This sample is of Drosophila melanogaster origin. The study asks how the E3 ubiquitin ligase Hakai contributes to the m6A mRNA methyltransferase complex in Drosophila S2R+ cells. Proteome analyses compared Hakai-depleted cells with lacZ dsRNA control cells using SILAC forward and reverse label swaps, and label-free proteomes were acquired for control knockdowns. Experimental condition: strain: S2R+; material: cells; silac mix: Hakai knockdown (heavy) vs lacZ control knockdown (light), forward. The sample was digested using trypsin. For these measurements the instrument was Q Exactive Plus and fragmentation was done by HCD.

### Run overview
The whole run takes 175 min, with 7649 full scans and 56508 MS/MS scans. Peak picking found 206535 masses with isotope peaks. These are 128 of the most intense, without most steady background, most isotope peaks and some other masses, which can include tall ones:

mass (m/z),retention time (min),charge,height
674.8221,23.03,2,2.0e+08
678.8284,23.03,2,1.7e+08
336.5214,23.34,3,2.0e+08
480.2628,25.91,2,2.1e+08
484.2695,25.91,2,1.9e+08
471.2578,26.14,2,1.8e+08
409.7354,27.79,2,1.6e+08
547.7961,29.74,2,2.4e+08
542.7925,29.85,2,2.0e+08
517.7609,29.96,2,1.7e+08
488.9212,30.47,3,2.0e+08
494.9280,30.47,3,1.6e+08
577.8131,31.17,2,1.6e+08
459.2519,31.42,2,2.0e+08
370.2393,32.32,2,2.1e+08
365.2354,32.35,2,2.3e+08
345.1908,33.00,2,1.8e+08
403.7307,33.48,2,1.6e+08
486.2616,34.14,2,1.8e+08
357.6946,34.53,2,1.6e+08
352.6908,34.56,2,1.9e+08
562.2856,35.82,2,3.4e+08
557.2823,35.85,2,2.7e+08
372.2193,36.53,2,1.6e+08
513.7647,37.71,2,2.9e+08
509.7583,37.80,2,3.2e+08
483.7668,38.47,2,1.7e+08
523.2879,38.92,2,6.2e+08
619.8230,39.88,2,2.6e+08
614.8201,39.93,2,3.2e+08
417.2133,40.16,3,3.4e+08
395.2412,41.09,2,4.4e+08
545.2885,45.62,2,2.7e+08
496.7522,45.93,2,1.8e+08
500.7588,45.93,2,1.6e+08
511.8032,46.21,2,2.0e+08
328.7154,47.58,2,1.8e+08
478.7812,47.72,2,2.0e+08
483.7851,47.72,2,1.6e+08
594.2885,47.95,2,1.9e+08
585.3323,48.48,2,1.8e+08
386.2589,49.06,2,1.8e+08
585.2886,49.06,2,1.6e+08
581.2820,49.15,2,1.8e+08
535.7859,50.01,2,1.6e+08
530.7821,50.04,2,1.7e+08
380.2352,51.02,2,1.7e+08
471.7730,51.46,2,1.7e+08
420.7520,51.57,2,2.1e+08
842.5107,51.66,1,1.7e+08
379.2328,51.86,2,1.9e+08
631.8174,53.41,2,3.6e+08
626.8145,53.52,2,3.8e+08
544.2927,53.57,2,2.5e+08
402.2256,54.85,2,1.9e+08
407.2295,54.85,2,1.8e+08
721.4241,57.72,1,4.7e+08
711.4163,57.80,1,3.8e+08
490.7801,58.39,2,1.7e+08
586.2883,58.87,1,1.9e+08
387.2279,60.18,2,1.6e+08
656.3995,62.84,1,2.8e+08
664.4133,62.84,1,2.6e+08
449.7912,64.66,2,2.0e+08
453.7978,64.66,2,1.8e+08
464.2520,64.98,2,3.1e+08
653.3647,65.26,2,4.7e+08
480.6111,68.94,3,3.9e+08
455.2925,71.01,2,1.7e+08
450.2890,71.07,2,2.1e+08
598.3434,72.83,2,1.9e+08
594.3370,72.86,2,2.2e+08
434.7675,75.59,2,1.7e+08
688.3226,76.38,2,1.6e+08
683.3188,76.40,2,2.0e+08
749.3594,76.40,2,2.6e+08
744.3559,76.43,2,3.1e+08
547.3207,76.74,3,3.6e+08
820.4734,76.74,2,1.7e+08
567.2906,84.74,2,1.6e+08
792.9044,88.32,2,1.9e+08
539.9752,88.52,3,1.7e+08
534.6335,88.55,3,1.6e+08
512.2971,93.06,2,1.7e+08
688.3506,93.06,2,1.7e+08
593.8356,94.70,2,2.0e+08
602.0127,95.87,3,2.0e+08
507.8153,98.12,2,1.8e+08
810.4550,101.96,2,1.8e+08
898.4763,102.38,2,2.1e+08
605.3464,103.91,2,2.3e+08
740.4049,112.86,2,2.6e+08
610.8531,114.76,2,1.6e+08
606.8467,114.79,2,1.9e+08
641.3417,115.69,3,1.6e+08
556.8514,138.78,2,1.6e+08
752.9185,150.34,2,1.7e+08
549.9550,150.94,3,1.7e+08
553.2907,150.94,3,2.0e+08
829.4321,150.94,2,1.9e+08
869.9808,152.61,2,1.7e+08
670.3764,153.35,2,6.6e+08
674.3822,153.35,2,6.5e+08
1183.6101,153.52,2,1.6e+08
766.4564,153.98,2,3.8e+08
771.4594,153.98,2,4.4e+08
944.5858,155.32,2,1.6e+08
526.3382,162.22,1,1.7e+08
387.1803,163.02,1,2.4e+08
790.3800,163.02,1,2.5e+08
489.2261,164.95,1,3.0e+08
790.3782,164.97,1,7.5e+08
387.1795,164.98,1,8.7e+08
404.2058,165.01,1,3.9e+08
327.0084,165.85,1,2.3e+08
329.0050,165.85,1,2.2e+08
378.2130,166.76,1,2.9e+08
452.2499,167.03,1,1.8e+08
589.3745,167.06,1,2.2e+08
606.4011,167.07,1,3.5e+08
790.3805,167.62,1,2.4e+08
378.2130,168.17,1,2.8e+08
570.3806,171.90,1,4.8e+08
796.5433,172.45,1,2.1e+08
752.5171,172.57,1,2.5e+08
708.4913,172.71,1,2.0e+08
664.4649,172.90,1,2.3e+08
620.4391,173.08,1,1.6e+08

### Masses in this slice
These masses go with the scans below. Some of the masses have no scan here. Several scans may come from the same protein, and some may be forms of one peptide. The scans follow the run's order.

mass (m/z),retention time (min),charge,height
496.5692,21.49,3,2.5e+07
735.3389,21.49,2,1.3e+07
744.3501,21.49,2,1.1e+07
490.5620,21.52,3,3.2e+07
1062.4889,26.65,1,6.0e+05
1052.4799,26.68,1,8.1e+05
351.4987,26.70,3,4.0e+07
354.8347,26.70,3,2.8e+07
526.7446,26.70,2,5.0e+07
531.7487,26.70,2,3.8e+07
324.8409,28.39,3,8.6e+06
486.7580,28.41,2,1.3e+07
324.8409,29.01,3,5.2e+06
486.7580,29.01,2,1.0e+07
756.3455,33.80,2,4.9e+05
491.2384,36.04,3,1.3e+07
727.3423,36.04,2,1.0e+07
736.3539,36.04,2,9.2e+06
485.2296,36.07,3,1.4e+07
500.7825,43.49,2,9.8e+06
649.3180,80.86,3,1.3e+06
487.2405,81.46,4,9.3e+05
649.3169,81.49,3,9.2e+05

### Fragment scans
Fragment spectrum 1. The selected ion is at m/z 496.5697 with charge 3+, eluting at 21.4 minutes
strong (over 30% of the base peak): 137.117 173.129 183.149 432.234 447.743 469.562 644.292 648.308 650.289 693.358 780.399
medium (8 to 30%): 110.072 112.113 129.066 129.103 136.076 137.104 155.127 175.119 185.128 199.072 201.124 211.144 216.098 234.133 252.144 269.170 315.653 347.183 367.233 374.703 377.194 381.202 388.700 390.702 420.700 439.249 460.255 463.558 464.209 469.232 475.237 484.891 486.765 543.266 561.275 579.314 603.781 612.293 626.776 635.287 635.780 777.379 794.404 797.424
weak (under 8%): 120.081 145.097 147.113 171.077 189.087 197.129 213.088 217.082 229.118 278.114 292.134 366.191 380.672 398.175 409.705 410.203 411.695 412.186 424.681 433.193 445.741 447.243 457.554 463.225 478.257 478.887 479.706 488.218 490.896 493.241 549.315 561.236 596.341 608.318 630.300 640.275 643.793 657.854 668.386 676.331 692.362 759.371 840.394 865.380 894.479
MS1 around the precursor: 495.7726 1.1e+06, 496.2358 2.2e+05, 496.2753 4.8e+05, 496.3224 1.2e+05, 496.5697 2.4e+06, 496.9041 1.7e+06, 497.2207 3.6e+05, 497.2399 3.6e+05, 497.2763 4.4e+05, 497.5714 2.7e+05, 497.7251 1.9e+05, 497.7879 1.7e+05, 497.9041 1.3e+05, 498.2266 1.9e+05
Likeliest peptide: SIR(+10.01)PDNM(+15.99)SEYNK(+8.01)
Confidence: very high, 99%
Other candidates: none
Peak annotations: immonium Y = 136.08; y1-H2O = 137.12; y1 = 155.13; a2 = 173.13; int. SE-CO = 189.09; int. SE-H2O = 199.07; b2 = 201.12; int. PD = 213.09; int. SE = 217.08; y2-NH3 = 252.14; y2 = 269.17; int. YN = 278.11; y5-H2O++ = 315.65; b6++ = 347.18; b3 = 367.23; y6++ = 398.18; b7-H2O++ = 411.70; b7-NH3++ = 412.19; b7++ = 420.70; y3 = 432.23; precursor-CH4SO+++ = 475.24; precursor-NH3+++ = 490.90; int. R(+10.01)PDN = 493.24; y4-H2O = 543.27; y9++ = 561.24; y4 = 561.28; b5 = 579.31; y10-CH4SO++ = 612.29; y5-H2O = 630.30; y10-H2O++ = 635.29; y10-NH3++ = 635.78; y10++ = 644.29; y5 = 648.31; b6-NH3 = 676.33; b6 = 693.36; b7 = 840.39

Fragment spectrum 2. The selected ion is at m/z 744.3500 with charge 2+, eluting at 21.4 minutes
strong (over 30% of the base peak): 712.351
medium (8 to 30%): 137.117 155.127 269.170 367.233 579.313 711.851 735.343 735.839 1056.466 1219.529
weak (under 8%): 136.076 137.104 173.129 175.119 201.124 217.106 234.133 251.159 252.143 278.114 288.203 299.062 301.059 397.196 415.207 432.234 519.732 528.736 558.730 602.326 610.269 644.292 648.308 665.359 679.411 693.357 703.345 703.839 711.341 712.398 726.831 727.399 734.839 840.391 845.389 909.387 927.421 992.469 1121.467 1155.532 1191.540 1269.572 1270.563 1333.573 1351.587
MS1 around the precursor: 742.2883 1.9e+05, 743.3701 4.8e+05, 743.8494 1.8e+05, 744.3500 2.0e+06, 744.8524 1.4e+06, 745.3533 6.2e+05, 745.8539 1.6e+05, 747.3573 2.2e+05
The same neutral mass as scan 1, at another charge and at about the same time. Recurring here: scan 1's b5, b6, b7, y1, y2, y3, y5 and y10++.
Likeliest peptide: SIR(+10.01)PDNM(+15.99)SEYNK(+8.01)
Confidence: very high, 99%
Other candidates: none
Peak annotations: immonium Y = 136.08; y1-H2O = 137.12; y1 = 155.13; a2 = 173.13; b2 = 201.12; y2-H2O = 251.16; y2-NH3 = 252.14; y2 = 269.17; int. YN = 278.11; b3 = 367.23; y3-NH3 = 415.21; y3 = 432.23; b9-H2O++ = 519.73; b9++ = 528.74; b5 = 579.31; b10++ = 610.27; y10++ = 644.29; y5 = 648.31; a6 = 665.36; b6 = 693.36; precursor-CH4SO++ = 712.35; precursor-H2O++ = 735.34; precursor-NH3++ = 735.84; b7 = 840.39; y7-CH4SO = 845.39; y7 = 909.39; b8 = 927.42; b9-CH4SO = 992.47; b9 = 1056.47; y9 = 1121.47; b10-CH4SO = 1155.53; a10 = 1191.54; b10 = 1219.53; y10-H2O = 1269.57; b11 = 1333.57

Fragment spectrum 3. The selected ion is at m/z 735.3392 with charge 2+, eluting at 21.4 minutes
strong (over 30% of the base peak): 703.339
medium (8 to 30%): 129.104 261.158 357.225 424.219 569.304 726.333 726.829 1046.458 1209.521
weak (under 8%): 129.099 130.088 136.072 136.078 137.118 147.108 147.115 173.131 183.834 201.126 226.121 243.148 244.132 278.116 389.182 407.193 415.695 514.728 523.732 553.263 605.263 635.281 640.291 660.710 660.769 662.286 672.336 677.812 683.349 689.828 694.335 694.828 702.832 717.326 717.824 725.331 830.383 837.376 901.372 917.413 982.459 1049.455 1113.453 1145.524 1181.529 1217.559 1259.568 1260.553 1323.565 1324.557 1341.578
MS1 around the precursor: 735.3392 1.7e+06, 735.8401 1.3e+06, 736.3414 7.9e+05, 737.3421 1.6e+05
Likeliest peptide: SIRPDNM(+15.99)SEYNK
Confidence: very high, 99%
Other candidates: none
Peak annotations: y1-NH3 = 130.09; immonium Y = 136.08; y1 = 147.12; a2 = 173.13; b2 = 201.13; y2-NH3 = 244.13; y2 = 261.16; int. YN = 278.12; b3 = 357.23; y3-NH3 = 407.19; b7++ = 415.70; y3 = 424.22; b9-H2O++ = 514.73; b9++ = 523.73; y4 = 553.26; b5 = 569.30; b10++ = 605.26; y10++ = 635.28; y5 = 640.29; b11++ = 662.29; b6 = 683.35; precursor-CH4SO++ = 703.34; precursor-H2O++ = 726.33; precursor-NH3++ = 726.83; b7 = 830.38; y7-CH4SO = 837.38; y7 = 901.37; b8 = 917.41; b9-CH4SO = 982.46; b9 = 1046.46; y9-CH4SO = 1049.46; y9 = 1113.45; b10-CH4SO = 1145.52; a10 = 1181.53; b10 = 1209.52; b11-CH4SO = 1259.57; b11 = 1323.57; b11 13C = 1324.56

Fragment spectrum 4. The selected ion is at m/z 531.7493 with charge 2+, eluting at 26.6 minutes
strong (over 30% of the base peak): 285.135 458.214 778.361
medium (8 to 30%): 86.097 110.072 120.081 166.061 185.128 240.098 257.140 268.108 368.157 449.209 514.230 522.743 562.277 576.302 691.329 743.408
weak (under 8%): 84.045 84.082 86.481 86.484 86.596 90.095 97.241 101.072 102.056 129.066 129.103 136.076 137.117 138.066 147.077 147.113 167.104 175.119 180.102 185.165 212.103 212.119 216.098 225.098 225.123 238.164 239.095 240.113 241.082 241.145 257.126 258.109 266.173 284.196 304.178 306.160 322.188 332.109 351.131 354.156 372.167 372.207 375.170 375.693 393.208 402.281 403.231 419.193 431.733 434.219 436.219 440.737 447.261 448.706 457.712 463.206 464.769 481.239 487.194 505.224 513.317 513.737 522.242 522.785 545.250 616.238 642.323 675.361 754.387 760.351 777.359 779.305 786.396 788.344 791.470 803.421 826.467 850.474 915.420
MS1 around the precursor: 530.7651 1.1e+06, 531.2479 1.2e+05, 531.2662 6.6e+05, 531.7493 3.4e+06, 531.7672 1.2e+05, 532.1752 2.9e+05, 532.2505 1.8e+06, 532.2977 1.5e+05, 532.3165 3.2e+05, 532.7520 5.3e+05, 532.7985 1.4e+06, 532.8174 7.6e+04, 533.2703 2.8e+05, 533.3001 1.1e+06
Likeliest peptide: FHSDEYVR(+10.01)
Confidence: very high, 99%
Other candidates: none
Peak annotations: immonium E-H2O = 84.05; immonium E = 102.06; immonium H = 110.07; immonium F = 120.08; immonium Y = 136.08; y1 = 185.13; int. HS = 225.10; a2 = 257.14; y2 = 284.20; b2 = 285.14; int. SDE = 332.11; b3-H2O = 354.16; b3 = 372.17; y3 = 447.26; y7-H2O++ = 449.21; y7++ = 458.21; b4 = 487.19; precursor-H2O++ = 522.74; y4 = 576.30; b5 = 616.24; y5 = 691.33; y6-H2O = 760.35; y6 = 778.36; b6 = 779.31; y7 = 915.42

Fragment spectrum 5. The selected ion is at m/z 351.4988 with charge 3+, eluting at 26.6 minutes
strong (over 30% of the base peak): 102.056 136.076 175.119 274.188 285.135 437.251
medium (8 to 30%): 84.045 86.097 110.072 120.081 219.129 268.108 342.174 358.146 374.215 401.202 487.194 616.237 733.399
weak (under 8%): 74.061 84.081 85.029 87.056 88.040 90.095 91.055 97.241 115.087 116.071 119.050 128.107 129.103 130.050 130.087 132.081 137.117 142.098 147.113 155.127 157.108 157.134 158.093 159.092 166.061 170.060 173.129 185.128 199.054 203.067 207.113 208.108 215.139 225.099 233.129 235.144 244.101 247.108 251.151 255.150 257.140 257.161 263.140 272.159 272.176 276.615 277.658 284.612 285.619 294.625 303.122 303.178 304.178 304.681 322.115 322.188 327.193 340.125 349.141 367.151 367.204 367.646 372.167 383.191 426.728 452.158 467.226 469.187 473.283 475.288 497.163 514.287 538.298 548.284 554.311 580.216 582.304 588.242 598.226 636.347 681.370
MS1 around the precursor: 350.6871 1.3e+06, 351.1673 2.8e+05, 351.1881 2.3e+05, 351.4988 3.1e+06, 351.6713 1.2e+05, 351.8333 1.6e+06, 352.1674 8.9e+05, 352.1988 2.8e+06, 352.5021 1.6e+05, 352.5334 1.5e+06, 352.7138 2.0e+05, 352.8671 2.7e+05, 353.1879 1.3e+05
Against scan 4, this peptide measures about 10.01 Da lighter. The peaks in common include scan 4's b2, b3, b4 and b5. Moved by the same mass: scan 4's y1 to 175.12, y2 to 274.19, y3 to 437.25.
Likeliest peptide: FHSDEYVR
Confidence: very high, 99%
Other candidates: none
Peak annotations: immonium E-H2O = 84.05; immonium D = 88.04; immonium E = 102.06; immonium H = 110.07; immonium F = 120.08; immonium Y = 136.08; y1-H2O = 157.11; y1-NH3 = 158.09; y1 = 175.12; int. SD = 203.07; y3++ = 219.13; int. HS = 225.10; int. YV-CO = 235.14; b4++ = 244.10; a2 = 257.14; y2-NH3 = 257.16; int. YV = 263.14; y2 = 274.19; b2 = 285.14; int. HSD-H2O = 322.12; int. HSD = 340.13; b3 = 372.17; y3 = 437.25; b4-H2O = 469.19; b4 = 487.19; y4-H2O = 548.28; a5 = 588.24; b5-H2O = 598.23; b5 = 616.24
Looks chimeric with: ALHPYVAQR/3 at m/z 352.20, with b2 = 185.13; y2 = 303.18; b3 = 322.19; y3 = 374.22; y4 = 473.28; b5 = 582.30; y5 = 636.35; b6 = 681.37; y6 = 733.40

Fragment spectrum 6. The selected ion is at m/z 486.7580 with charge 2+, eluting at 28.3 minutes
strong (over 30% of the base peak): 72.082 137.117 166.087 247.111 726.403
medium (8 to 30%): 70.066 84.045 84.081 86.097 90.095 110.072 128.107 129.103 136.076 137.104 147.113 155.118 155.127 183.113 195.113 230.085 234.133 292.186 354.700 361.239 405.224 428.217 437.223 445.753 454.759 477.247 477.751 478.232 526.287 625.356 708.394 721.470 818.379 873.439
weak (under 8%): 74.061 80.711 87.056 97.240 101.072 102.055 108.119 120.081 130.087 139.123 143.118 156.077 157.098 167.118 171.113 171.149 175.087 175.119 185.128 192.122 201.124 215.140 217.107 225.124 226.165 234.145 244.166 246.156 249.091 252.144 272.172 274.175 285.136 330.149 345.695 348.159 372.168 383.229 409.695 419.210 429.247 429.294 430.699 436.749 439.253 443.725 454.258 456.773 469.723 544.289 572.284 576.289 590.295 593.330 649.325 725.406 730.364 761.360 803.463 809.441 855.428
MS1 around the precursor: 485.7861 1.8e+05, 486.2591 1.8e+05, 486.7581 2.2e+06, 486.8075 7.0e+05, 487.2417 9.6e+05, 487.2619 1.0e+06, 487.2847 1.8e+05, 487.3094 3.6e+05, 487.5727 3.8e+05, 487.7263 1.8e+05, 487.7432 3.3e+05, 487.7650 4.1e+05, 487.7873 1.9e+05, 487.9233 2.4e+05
Likeliest peptide: VM(+15.99)TVSFHK(+8.01)
Confidence: very high, 99%
Other candidates: none
Peak annotations: immonium V = 72.08; immonium T = 74.06; immonium H = 110.07; immonium F = 120.08; y1-H2O = 137.12; y1 = 155.13; b2-CH4SO = 183.11; b2 = 247.11; y2-H2O = 274.18; y2 = 292.19; b3-H2O = 330.15; b3 = 348.16; y6-H2O++ = 354.70; int. SFH = 372.17; b4-CH4SO = 383.23; y7-CH4SO++ = 405.22; b7++ = 409.70; y7-H2O++ = 428.22; y7++ = 437.22; y3 = 439.25; precursor-CH4SO++ = 454.76; precursor-H2O++ = 477.75; y4 = 526.29; y5 = 625.36; y6-H2O = 708.39; y6 = 726.40; y7-CH4SO = 809.44; y7-H2O = 855.43; y7 = 873.44

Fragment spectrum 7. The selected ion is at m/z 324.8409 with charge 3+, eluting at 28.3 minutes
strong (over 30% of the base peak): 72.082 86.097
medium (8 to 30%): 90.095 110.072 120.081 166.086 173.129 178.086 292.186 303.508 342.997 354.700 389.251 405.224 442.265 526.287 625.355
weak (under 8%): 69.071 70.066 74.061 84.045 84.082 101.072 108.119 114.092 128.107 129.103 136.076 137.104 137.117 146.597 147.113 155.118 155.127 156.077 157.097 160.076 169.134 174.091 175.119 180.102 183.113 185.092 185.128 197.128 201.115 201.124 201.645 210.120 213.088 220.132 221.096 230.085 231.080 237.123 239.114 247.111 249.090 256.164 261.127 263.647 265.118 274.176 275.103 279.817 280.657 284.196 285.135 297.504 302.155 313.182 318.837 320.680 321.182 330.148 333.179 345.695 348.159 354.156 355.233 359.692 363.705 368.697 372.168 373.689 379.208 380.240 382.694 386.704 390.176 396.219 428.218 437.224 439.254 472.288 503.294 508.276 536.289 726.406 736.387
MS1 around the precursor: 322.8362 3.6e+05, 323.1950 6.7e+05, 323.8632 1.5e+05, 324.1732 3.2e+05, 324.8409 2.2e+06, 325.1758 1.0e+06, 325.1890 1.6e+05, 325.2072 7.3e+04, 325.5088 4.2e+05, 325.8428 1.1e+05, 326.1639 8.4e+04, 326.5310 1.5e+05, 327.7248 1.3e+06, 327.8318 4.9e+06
The same neutral mass as scan 6, in a different charge state and at about the same time. Shared peaks include that scan's b3, y1, y2, y3, y4, y5, y6 and y7++.
Likeliest peptide: VM(+15.99)TVSFHK(+8.01)
Confidence: very high, 99%
Other candidates: none
Peak annotations: immonium V = 72.08; immonium T = 74.06; immonium H = 110.07; immonium F = 120.08; y1-H2O = 137.12; y2++ = 146.60; y1 = 155.13; int. TV-CO = 173.13; b2-CH4SO = 183.11; int. TV = 201.12; y3++ = 220.13; int. M(+15.99)T-CO = 221.10; int. M(+15.99)T-H2O = 231.08; b2 = 247.11; int. M(+15.99)T = 249.09; y4++ = 263.65; y2-H2O = 274.18; int. FH = 285.14; y2 = 292.19; precursor-CH4SO+++ = 303.51; y5++ = 313.18; precursor-H2O+++ = 318.84; b3-H2O = 330.15; b3 = 348.16; int. SFH-H2O = 354.16; y6-H2O++ = 354.70; y6++ = 363.71; int. SFH = 372.17; y7-CH4SO++ = 405.22; y7-H2O++ = 428.22; y7++ = 437.22; y3 = 439.25; y4-H2O = 508.28; y4 = 526.29; y5 = 625.36; y6 = 726.41

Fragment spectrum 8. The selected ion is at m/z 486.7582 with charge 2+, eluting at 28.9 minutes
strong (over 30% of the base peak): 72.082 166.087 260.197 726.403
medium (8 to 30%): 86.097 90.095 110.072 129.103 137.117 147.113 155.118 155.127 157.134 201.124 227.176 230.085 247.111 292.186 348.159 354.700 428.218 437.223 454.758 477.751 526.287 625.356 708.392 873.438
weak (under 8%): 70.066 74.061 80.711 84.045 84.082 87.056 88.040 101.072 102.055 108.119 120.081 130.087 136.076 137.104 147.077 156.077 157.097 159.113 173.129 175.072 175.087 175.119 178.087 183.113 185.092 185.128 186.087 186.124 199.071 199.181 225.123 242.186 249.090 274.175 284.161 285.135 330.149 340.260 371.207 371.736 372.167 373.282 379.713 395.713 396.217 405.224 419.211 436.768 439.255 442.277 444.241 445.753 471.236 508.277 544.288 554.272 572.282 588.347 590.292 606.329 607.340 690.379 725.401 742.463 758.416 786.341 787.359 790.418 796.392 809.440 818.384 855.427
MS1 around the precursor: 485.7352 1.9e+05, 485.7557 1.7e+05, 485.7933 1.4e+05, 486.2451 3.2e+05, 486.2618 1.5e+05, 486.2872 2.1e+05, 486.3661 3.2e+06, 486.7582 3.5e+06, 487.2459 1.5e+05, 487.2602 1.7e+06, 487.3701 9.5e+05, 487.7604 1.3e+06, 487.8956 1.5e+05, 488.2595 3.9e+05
The same precursor as scan 6. Shared peaks include that scan's y1, y2, y3, y4, y5, y6, y7 and y7++.
Likeliest peptide: VM(+15.99)TVSFHK(+8.01)
Confidence: very high, 99%
Other candidates: none
Peak annotations: immonium V = 72.08; immonium T = 74.06; immonium H = 110.07; immonium F = 120.08; y1-H2O = 137.12; y1 = 155.13; b2-CH4SO = 183.11; b2 = 247.11; y2-H2O = 274.18; b3-CH4SO = 284.16; y2 = 292.19; b3-H2O = 330.15; b3 = 348.16; y6-H2O++ = 354.70; int. SFH = 372.17; y7-CH4SO++ = 405.22; y7-H2O++ = 428.22; y7++ = 437.22; y3 = 439.26; precursor-CH4SO++ = 454.76; int. VSFH = 471.24; precursor-H2O++ = 477.75; y4-H2O = 508.28; y4 = 526.29; y5-H2O = 607.34; y5 = 625.36; y6-H2O = 708.39; y6 = 726.40; y7-CH4SO = 809.44; b7 = 818.38; y7-H2O = 855.43; y7 = 873.44

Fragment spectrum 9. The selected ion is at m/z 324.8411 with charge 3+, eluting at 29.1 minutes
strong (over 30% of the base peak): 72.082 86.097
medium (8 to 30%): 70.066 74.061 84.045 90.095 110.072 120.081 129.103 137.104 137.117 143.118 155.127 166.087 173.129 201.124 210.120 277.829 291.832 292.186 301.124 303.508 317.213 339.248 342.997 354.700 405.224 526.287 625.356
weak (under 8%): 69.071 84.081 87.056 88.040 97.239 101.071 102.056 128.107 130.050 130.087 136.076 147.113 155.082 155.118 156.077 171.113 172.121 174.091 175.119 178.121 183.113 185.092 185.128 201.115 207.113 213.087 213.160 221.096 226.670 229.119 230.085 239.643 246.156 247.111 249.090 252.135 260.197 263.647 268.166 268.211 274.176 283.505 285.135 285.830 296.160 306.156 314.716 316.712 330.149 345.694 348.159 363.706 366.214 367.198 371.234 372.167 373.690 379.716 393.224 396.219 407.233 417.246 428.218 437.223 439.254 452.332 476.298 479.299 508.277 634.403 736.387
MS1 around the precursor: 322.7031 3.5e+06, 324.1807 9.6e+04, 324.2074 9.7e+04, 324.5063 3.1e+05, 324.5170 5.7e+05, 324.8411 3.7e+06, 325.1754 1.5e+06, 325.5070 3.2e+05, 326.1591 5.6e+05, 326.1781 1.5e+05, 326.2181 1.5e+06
Same neutral mass as scan 6, at another charge. Shared peaks include scan 6's b2, b3, y1, y2, y3, y4, y5 and y7++.
Likeliest peptide: VM(+15.99)TVSFHK(+8.01)
Confidence: very high, 99%
Other candidates: none
Peak annotations: immonium V = 72.08; immonium T = 74.06; immonium H = 110.07; immonium F = 120.08; y1-H2O = 137.12; y1 = 155.13; b2-CH4SO = 183.11; b2 = 247.11; y4++ = 263.65; y2-H2O = 274.18; y2 = 292.19; precursor-CH4SO+++ = 303.51; b3-H2O = 330.15; b3 = 348.16; y6-H2O++ = 354.70; y6++ = 363.71; int. SFH = 372.17; y7-CH4SO++ = 405.22; y7-H2O++ = 428.22; y7++ = 437.22; y3 = 439.25; y4-H2O = 508.28; y4 = 526.29; y5 = 625.36

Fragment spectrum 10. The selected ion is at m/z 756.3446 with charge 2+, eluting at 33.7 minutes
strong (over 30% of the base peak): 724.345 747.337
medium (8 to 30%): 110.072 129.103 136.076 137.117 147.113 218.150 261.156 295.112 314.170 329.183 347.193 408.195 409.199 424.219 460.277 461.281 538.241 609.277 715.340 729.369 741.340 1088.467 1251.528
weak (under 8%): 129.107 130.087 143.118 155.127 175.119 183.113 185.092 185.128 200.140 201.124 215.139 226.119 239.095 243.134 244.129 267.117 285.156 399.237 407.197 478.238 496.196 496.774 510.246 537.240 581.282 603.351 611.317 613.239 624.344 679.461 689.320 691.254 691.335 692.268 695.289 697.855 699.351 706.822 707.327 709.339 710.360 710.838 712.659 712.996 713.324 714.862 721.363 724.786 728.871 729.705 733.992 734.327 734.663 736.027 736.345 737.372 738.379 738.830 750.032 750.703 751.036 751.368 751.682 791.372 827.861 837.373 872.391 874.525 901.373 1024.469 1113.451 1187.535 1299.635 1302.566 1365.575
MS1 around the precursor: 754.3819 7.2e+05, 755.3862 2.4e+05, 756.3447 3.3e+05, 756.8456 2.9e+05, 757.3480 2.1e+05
Against scan 3, the neutral mass is about 42.01 Da heavier. The peaks in common include that scan's y1, y2, y3, y7 and y9. Shifted by that mass: that scan's b2 to 243.13, b3 to 399.24, b5 to 611.32, b7 to 872.39, b9 to 1088.47.
Likeliest peptide: (+42.01)-SIRPDNM(+15.99)SEYNK
Confidence: moderate, 75%
Other candidates: another sequence or form (very low, 25%)
Peak annotations: y1-H2O = 129.10; y1-NH3 = 130.09; immonium Y = 136.08; y1 = 147.11; a2 = 215.14; b2 = 243.13; y2-NH3 = 244.13; y2 = 261.16; b3 = 399.24; y3-NH3 = 407.20; y3 = 424.22; b5 = 611.32; precursor-CH4SO++ = 724.35; precursor-H2O++ = 747.34; y7-CH4SO = 837.37; b7 = 872.39; y7 = 901.37; b9-CH4SO = 1024.47; b9 = 1088.47; y9 = 1113.45; b10-CH4SO = 1187.54; b10 = 1251.53; b11 = 1365.58

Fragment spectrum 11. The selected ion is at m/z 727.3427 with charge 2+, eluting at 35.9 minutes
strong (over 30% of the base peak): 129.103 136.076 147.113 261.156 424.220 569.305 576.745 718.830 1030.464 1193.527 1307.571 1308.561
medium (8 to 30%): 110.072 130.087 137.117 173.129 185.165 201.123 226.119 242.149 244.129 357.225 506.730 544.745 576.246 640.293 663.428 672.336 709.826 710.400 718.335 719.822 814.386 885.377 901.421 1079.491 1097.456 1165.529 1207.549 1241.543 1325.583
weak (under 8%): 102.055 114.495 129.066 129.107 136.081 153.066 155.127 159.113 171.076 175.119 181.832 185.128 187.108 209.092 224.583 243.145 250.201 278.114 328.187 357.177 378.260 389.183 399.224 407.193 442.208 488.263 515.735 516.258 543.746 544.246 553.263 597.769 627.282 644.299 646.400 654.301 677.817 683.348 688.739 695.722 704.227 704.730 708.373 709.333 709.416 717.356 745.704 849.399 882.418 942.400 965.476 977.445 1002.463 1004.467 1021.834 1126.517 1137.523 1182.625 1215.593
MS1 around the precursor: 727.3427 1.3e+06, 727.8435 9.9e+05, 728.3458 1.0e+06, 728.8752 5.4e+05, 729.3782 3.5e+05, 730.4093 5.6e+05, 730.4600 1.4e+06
Compared with scan 3, this peptide measures about 15.99 Da lighter. The peaks in common include scan 3's b3, b5, b6, y1, y2, y3, y4 and y5. Moved by the same mass, divided by the ion's charge: that scan's b7 to 814.39, b8 to 901.42, b9 to 1030.46, b9++ to 515.74, b10 to 1193.53.
Likeliest peptide: SIRPDNMSEYNK
Confidence: very high, 99%
Other candidates: none
Peak annotations: immonium E = 102.06; y1-H2O = 129.10; y1-NH3 = 130.09; immonium Y = 136.08; y1 = 147.11; a2 = 173.13; b2 = 201.12; y2-H2O = 243.15; y2-NH3 = 244.13; y2 = 261.16; int. YN = 278.11; b3 = 357.23; y3-NH3 = 407.19; y3 = 424.22; b8-H2O++ = 442.21; b9-H2O++ = 506.73; b9++ = 515.74; y4 = 553.26; b5 = 569.31; y10++ = 627.28; y5 = 640.29; b6 = 683.35; precursor-H2O++ = 718.34; precursor-NH3++ = 718.83; b7 = 814.39; y7 = 885.38; b8 = 901.42; a9 = 1002.46; b9 = 1030.46; y9 = 1097.46; a10 = 1165.53; b10 = 1193.53; b11 = 1307.57

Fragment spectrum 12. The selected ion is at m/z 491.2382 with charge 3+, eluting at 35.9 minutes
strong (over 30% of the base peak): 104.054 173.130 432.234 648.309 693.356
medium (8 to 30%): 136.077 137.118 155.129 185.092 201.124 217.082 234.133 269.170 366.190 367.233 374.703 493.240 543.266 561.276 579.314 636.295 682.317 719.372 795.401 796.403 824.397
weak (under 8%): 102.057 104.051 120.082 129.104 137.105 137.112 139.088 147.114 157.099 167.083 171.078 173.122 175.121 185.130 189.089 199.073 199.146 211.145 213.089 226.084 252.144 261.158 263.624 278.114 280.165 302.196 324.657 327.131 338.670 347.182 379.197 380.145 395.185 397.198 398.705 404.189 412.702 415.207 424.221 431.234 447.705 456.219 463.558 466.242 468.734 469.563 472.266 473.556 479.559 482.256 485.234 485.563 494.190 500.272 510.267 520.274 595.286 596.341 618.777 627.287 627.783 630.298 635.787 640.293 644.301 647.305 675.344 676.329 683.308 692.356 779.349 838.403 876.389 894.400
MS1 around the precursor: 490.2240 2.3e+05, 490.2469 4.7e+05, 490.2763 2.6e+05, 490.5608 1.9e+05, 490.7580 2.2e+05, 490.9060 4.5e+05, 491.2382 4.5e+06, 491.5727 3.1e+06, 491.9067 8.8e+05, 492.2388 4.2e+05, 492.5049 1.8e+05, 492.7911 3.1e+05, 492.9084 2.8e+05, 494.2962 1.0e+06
Against scan 2, the neutral mass is about 15.99 Da lighter. The peaks in common include that scan's b2, b3, b5, b6, y1, y2, y3 and y5. Moved by the same mass, divided by the ion's charge: that scan's b7 to 824.40, y10++ to 636.30.
Likeliest peptide: SIR(+10.01)PDNMSEYNK(+8.01)
Confidence: very high, 99%
Other candidates: none
Peak annotations: immonium E = 102.06; immonium M = 104.05; immonium Y = 136.08; y1-H2O = 137.12; y1 = 155.13; a2 = 173.13; int. PD-CO = 185.09; int. SE-CO = 189.09; int. SE-H2O = 199.07; b2 = 201.12; int. PD = 213.09; int. SE = 217.08; y2-NH3 = 252.14; y2 = 269.17; int. YN = 278.11; y5++ = 324.66; int. PDN = 327.13; b6-NH3++ = 338.67; b6++ = 347.18; b3 = 367.23; int. R(+10.01)PD = 379.20; int. SEY = 380.15; b7-NH3++ = 404.19; b7++ = 412.70; y3-NH3 = 415.21; y3 = 432.23; b8-NH3++ = 447.71; b8++ = 456.22; precursor-H2O+++ = 485.23; precursor-NH3+++ = 485.56; int. R(+10.01)PDN = 493.24; int. SEYN = 494.19; y4-H2O = 543.27; y4 = 561.28; b5 = 579.31; y10-H2O++ = 627.29; y10-NH3++ = 627.78; y5-H2O = 630.30; y10++ = 636.30; y5 = 648.31; b6-H2O = 675.34; b6-NH3 = 676.33; b6 = 693.36; y6 = 779.35; a7 = 796.40; b7 = 824.40; b8-NH3 = 894.40

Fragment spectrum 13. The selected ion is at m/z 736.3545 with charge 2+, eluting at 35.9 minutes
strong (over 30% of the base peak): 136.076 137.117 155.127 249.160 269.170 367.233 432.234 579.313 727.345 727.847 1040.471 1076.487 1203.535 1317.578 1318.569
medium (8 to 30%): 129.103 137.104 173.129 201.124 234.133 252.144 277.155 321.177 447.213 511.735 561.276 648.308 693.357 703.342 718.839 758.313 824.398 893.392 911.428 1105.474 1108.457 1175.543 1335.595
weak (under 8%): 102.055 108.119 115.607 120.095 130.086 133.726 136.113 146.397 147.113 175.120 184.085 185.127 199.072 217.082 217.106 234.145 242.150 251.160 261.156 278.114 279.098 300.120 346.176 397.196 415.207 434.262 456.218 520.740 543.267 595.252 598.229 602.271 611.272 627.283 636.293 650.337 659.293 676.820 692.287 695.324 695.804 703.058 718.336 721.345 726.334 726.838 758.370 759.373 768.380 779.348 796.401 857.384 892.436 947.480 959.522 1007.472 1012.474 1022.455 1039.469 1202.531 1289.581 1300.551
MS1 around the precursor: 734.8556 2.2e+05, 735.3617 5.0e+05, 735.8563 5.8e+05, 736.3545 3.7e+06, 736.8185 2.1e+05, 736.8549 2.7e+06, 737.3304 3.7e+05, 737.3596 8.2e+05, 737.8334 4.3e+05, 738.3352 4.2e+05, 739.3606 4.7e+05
The same neutral mass as scan 12, at another charge and at about the same time. The peaks in common include scan 12's b8++, y1, y2, y3, y4, y5, y6 and y10++.
Likeliest peptide: SIR(+10.01)PDNMSEYNK(+8.01)
Confidence: very high, 99%
Other candidates: none
Peak annotations: immonium E = 102.06; immonium Y = 136.08; y1-H2O = 137.12; y1 = 155.13; a2 = 173.13; int. SE-H2O = 199.07; b2 = 201.12; int. SE = 217.08; y2-H2O = 251.16; y2-NH3 = 252.14; y2 = 269.17; int. YN = 278.11; b3 = 367.23; y3-NH3 = 415.21; y3 = 432.23; b8-H2O++ = 447.21; b8++ = 456.22; b9-H2O++ = 511.74; b9++ = 520.74; y4-H2O = 543.27; y4 = 561.28; b5 = 579.31; b10++ = 602.27; y10-H2O++ = 627.28; y10++ = 636.29; y5 = 648.31; b11++ = 659.29; b6 = 693.36; precursor-H2O++ = 727.35; precursor-H2O++ 13C = 727.85; y6 = 779.35; a7 = 796.40; b7 = 824.40; y7 = 893.39; b8 = 911.43; a9 = 1012.47; b9-H2O = 1022.46; b9 = 1040.47; y9 = 1105.47; a10 = 1175.54; b10 = 1203.54; a11 = 1289.58; b11-NH3 = 1300.55; b11 = 1317.58

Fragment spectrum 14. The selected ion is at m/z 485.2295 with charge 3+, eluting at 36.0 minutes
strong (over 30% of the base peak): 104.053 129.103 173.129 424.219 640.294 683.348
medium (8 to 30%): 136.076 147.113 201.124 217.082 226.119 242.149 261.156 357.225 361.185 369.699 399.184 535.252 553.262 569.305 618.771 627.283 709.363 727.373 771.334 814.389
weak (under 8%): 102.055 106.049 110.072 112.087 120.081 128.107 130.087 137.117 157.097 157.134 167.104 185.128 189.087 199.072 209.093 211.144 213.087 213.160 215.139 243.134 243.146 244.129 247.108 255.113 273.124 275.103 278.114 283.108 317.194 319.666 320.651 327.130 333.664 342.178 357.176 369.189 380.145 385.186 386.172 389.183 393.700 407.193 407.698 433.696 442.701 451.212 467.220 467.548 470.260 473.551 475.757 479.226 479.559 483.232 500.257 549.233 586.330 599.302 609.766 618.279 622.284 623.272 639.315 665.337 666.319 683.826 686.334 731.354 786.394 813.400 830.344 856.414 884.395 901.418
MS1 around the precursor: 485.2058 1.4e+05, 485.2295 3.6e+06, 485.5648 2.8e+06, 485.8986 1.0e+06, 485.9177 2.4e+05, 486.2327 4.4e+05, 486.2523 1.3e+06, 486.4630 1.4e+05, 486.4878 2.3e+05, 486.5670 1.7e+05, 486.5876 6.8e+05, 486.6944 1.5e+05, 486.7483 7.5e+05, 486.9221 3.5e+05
Same neutral mass as scan 11, at another charge and at about the same time. The peaks in common include scan 11's b7, b8, y1, y2, y3, y4, y5 and y10++.
Likeliest peptide: SIRPDNMSEYNK
Confidence: very high, 99%
Other candidates: none
Peak annotations: immonium E = 102.06; immonium M = 104.05; immonium R-NH3 = 112.09; y1-H2O = 129.10; y1-NH3 = 130.09; immonium Y = 136.08; y1 = 147.11; a2 = 173.13; int. SE-CO = 189.09; int. SE-H2O = 199.07; b2 = 201.12; int. PD = 213.09; int. SE = 217.08; y2-H2O = 243.15; y2-NH3 = 244.13; y2 = 261.16; int. YN = 278.11; y5++ = 320.65; int. PDN = 327.13; b6-NH3++ = 333.66; b6++ = 342.18; b3 = 357.23; int. RPD = 369.19; int. SEY = 380.15; y6++ = 386.17; b7-NH3++ = 399.18; y3-NH3 = 407.19; b7++ = 407.70; y3 = 424.22; b8-NH3++ = 442.70; b8++ = 451.21; precursor-H2O+++ = 479.23; precursor-NH3+++ = 479.56; int. RPDN = 483.23; y4-H2O = 535.25; y9++ = 549.23; y4 = 553.26; b5 = 569.31; y10-H2O++ = 618.28; y10-NH3++ = 618.77; y5-H2O = 622.28; y5-NH3 = 623.27; y10++ = 627.28; y5 = 640.29; b6-H2O = 665.34; b6-NH3 = 666.32; b6 = 683.35; y11++ = 683.83; y6 = 771.33; a7 = 786.39; b7 = 814.39; b8-NH3 = 884.40; b8 = 901.42

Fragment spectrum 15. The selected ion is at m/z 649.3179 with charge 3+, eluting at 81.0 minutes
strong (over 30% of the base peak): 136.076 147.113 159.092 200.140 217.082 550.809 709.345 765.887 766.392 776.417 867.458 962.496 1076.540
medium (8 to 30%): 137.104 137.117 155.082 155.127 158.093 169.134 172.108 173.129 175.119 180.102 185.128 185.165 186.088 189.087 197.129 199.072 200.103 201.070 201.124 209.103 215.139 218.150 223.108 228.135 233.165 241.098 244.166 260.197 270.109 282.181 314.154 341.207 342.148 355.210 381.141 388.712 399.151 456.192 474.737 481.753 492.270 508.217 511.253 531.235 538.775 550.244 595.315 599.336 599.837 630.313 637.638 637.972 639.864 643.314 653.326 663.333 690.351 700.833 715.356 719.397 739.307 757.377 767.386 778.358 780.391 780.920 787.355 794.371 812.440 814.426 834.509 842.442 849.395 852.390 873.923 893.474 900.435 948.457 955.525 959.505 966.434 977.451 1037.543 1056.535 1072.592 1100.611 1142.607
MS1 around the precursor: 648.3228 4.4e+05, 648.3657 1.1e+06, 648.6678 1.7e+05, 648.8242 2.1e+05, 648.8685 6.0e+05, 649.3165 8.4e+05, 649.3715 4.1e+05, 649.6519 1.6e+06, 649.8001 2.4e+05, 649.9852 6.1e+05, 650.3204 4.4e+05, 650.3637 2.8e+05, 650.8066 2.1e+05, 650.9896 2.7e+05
Likeliest peptide: QASEIC(+125.05)INWGGGLHHAK
Confidence: very high, 99%
Other candidates: none
Peak annotations: y1 = 147.11; immonium W = 159.09; a2 = 172.11; b2 = 200.10; y2-H2O = 200.14; y2-NH3 = 201.12; y2 = 218.15; int. GGL = 228.14; b3-NH3 = 270.11; y3 = 355.21; y8++ = 388.71; b4-NH3 = 399.15; int. C(+125.05)IN = 456.19; y9++ = 481.75; y4 = 492.27; b5-H2O = 511.25; y10++ = 538.78; y11++ = 595.32; precursor-H2O+++ = 643.31; y12-NH3++ = 700.83; y12++ = 709.35; y7 = 719.40; b6-H2O = 739.31; y13-NH3++ = 757.38; y13++ = 765.89; y13++ 13C = 766.39; y8 = 776.42; b7-H2O = 852.39; y15++ = 873.92; y9 = 962.50; b8-H2O = 966.43; y10 = 1076.54

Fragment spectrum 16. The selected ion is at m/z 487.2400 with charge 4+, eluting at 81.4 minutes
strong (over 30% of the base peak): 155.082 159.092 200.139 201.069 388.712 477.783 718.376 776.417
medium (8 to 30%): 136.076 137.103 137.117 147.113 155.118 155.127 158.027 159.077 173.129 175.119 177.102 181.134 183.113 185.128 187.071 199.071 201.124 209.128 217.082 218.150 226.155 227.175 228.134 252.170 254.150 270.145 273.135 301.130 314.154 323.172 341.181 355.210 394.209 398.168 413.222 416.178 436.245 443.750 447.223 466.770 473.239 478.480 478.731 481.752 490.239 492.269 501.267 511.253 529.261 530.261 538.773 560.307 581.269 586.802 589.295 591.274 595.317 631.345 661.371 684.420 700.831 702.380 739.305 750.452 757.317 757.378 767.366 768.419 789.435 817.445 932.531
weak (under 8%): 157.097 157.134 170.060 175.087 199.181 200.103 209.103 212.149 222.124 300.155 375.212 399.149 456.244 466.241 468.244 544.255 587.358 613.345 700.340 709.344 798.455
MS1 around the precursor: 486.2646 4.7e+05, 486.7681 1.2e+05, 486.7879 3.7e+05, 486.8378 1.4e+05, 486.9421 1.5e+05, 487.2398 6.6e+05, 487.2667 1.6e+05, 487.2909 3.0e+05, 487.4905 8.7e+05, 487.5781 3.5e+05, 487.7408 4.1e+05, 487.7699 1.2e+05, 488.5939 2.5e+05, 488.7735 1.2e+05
The same neutral mass as scan 15, at another charge and at about the same time. Shared peaks include that scan's y3, y4, y8, y8++, y9++, y10++, y11++ and y12++.
Likeliest peptide: QASEIC(+125.05)INWGGGLHHAK
Confidence: very high, 99%
Other candidates: none
Peak annotations: y1 = 147.11; immonium W = 159.09; b2 = 200.10; y2-H2O = 200.14; y2-NH3 = 201.12; y2 = 218.15; int. GGL = 228.13; int. WGG = 301.13; y3 = 355.21; y8++ = 388.71; b4-H2O = 398.17; b4-NH3 = 399.15; b4 = 416.18; y9++ = 481.75; y4 = 492.27; a5 = 501.27; b5-H2O = 511.25; b5 = 529.26; y10-NH3++ = 530.26; y10++ = 538.77; y11-NH3++ = 586.80; y11++ = 595.32; y12-NH3++ = 700.83; y12++ = 709.34; b6-H2O = 739.31; b6 = 757.32; y13-NH3++ = 757.38; y8 = 776.42

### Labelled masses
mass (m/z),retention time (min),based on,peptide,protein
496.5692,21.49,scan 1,SIR(+10.01)PDNM(+15.99)SEYNK(+8.01),HDAC1
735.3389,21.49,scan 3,SIRPDNM(+15.99)SEYNK,HDAC1
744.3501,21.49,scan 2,SIR(+10.01)PDNM(+15.99)SEYNK(+8.01),HDAC1
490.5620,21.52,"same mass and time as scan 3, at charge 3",SIRPDNM(+15.99)SEYNK,HDAC1
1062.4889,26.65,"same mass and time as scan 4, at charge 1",FHSDEYVR(+10.01),HDAC1
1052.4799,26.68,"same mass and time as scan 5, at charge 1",FHSDEYVR,HDAC1
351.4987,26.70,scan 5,FHSDEYVR,HDAC1
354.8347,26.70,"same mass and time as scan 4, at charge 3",FHSDEYVR(+10.01),HDAC1
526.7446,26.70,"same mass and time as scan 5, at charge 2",FHSDEYVR,HDAC1
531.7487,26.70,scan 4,FHSDEYVR(+10.01),HDAC1
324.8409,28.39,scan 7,VM(+15.99)TVSFHK(+8.01),HDAC1
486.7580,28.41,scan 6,VM(+15.99)TVSFHK(+8.01),HDAC1
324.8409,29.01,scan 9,VM(+15.99)TVSFHK(+8.01),HDAC1
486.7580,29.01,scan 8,VM(+15.99)TVSFHK(+8.01),HDAC1
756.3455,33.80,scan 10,(+42.01)-SIRPDNM(+15.99)SEYNK (uncertain),"HDAC1, if the peptide is right"
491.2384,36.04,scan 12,SIR(+10.01)PDNMSEYNK(+8.01),HDAC1
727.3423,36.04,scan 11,SIRPDNMSEYNK,HDAC1
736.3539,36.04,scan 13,SIR(+10.01)PDNMSEYNK(+8.01),HDAC1
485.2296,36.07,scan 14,SIRPDNMSEYNK,HDAC1
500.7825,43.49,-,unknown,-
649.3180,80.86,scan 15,QASEIC(+125.05)INWGGGLHHAK,HDAC1
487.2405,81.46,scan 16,QASEIC(+125.05)INWGGGLHHAK,HDAC1
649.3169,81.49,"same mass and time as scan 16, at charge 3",QASEIC(+125.05)INWGGGLHHAK,HDAC1

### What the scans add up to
- Scans 1, 2, 3, 4, 5, 6, 7, 8, 9, 11, 12, 13, 14, 15 and 16: 4 peptides of Histone deacetylase HDAC1 (HDAC1, Q94517). These scans cover residues 65-72, 76-87, 125-141 and 191-198 of its 521 residues. Scan 10 may belong here too.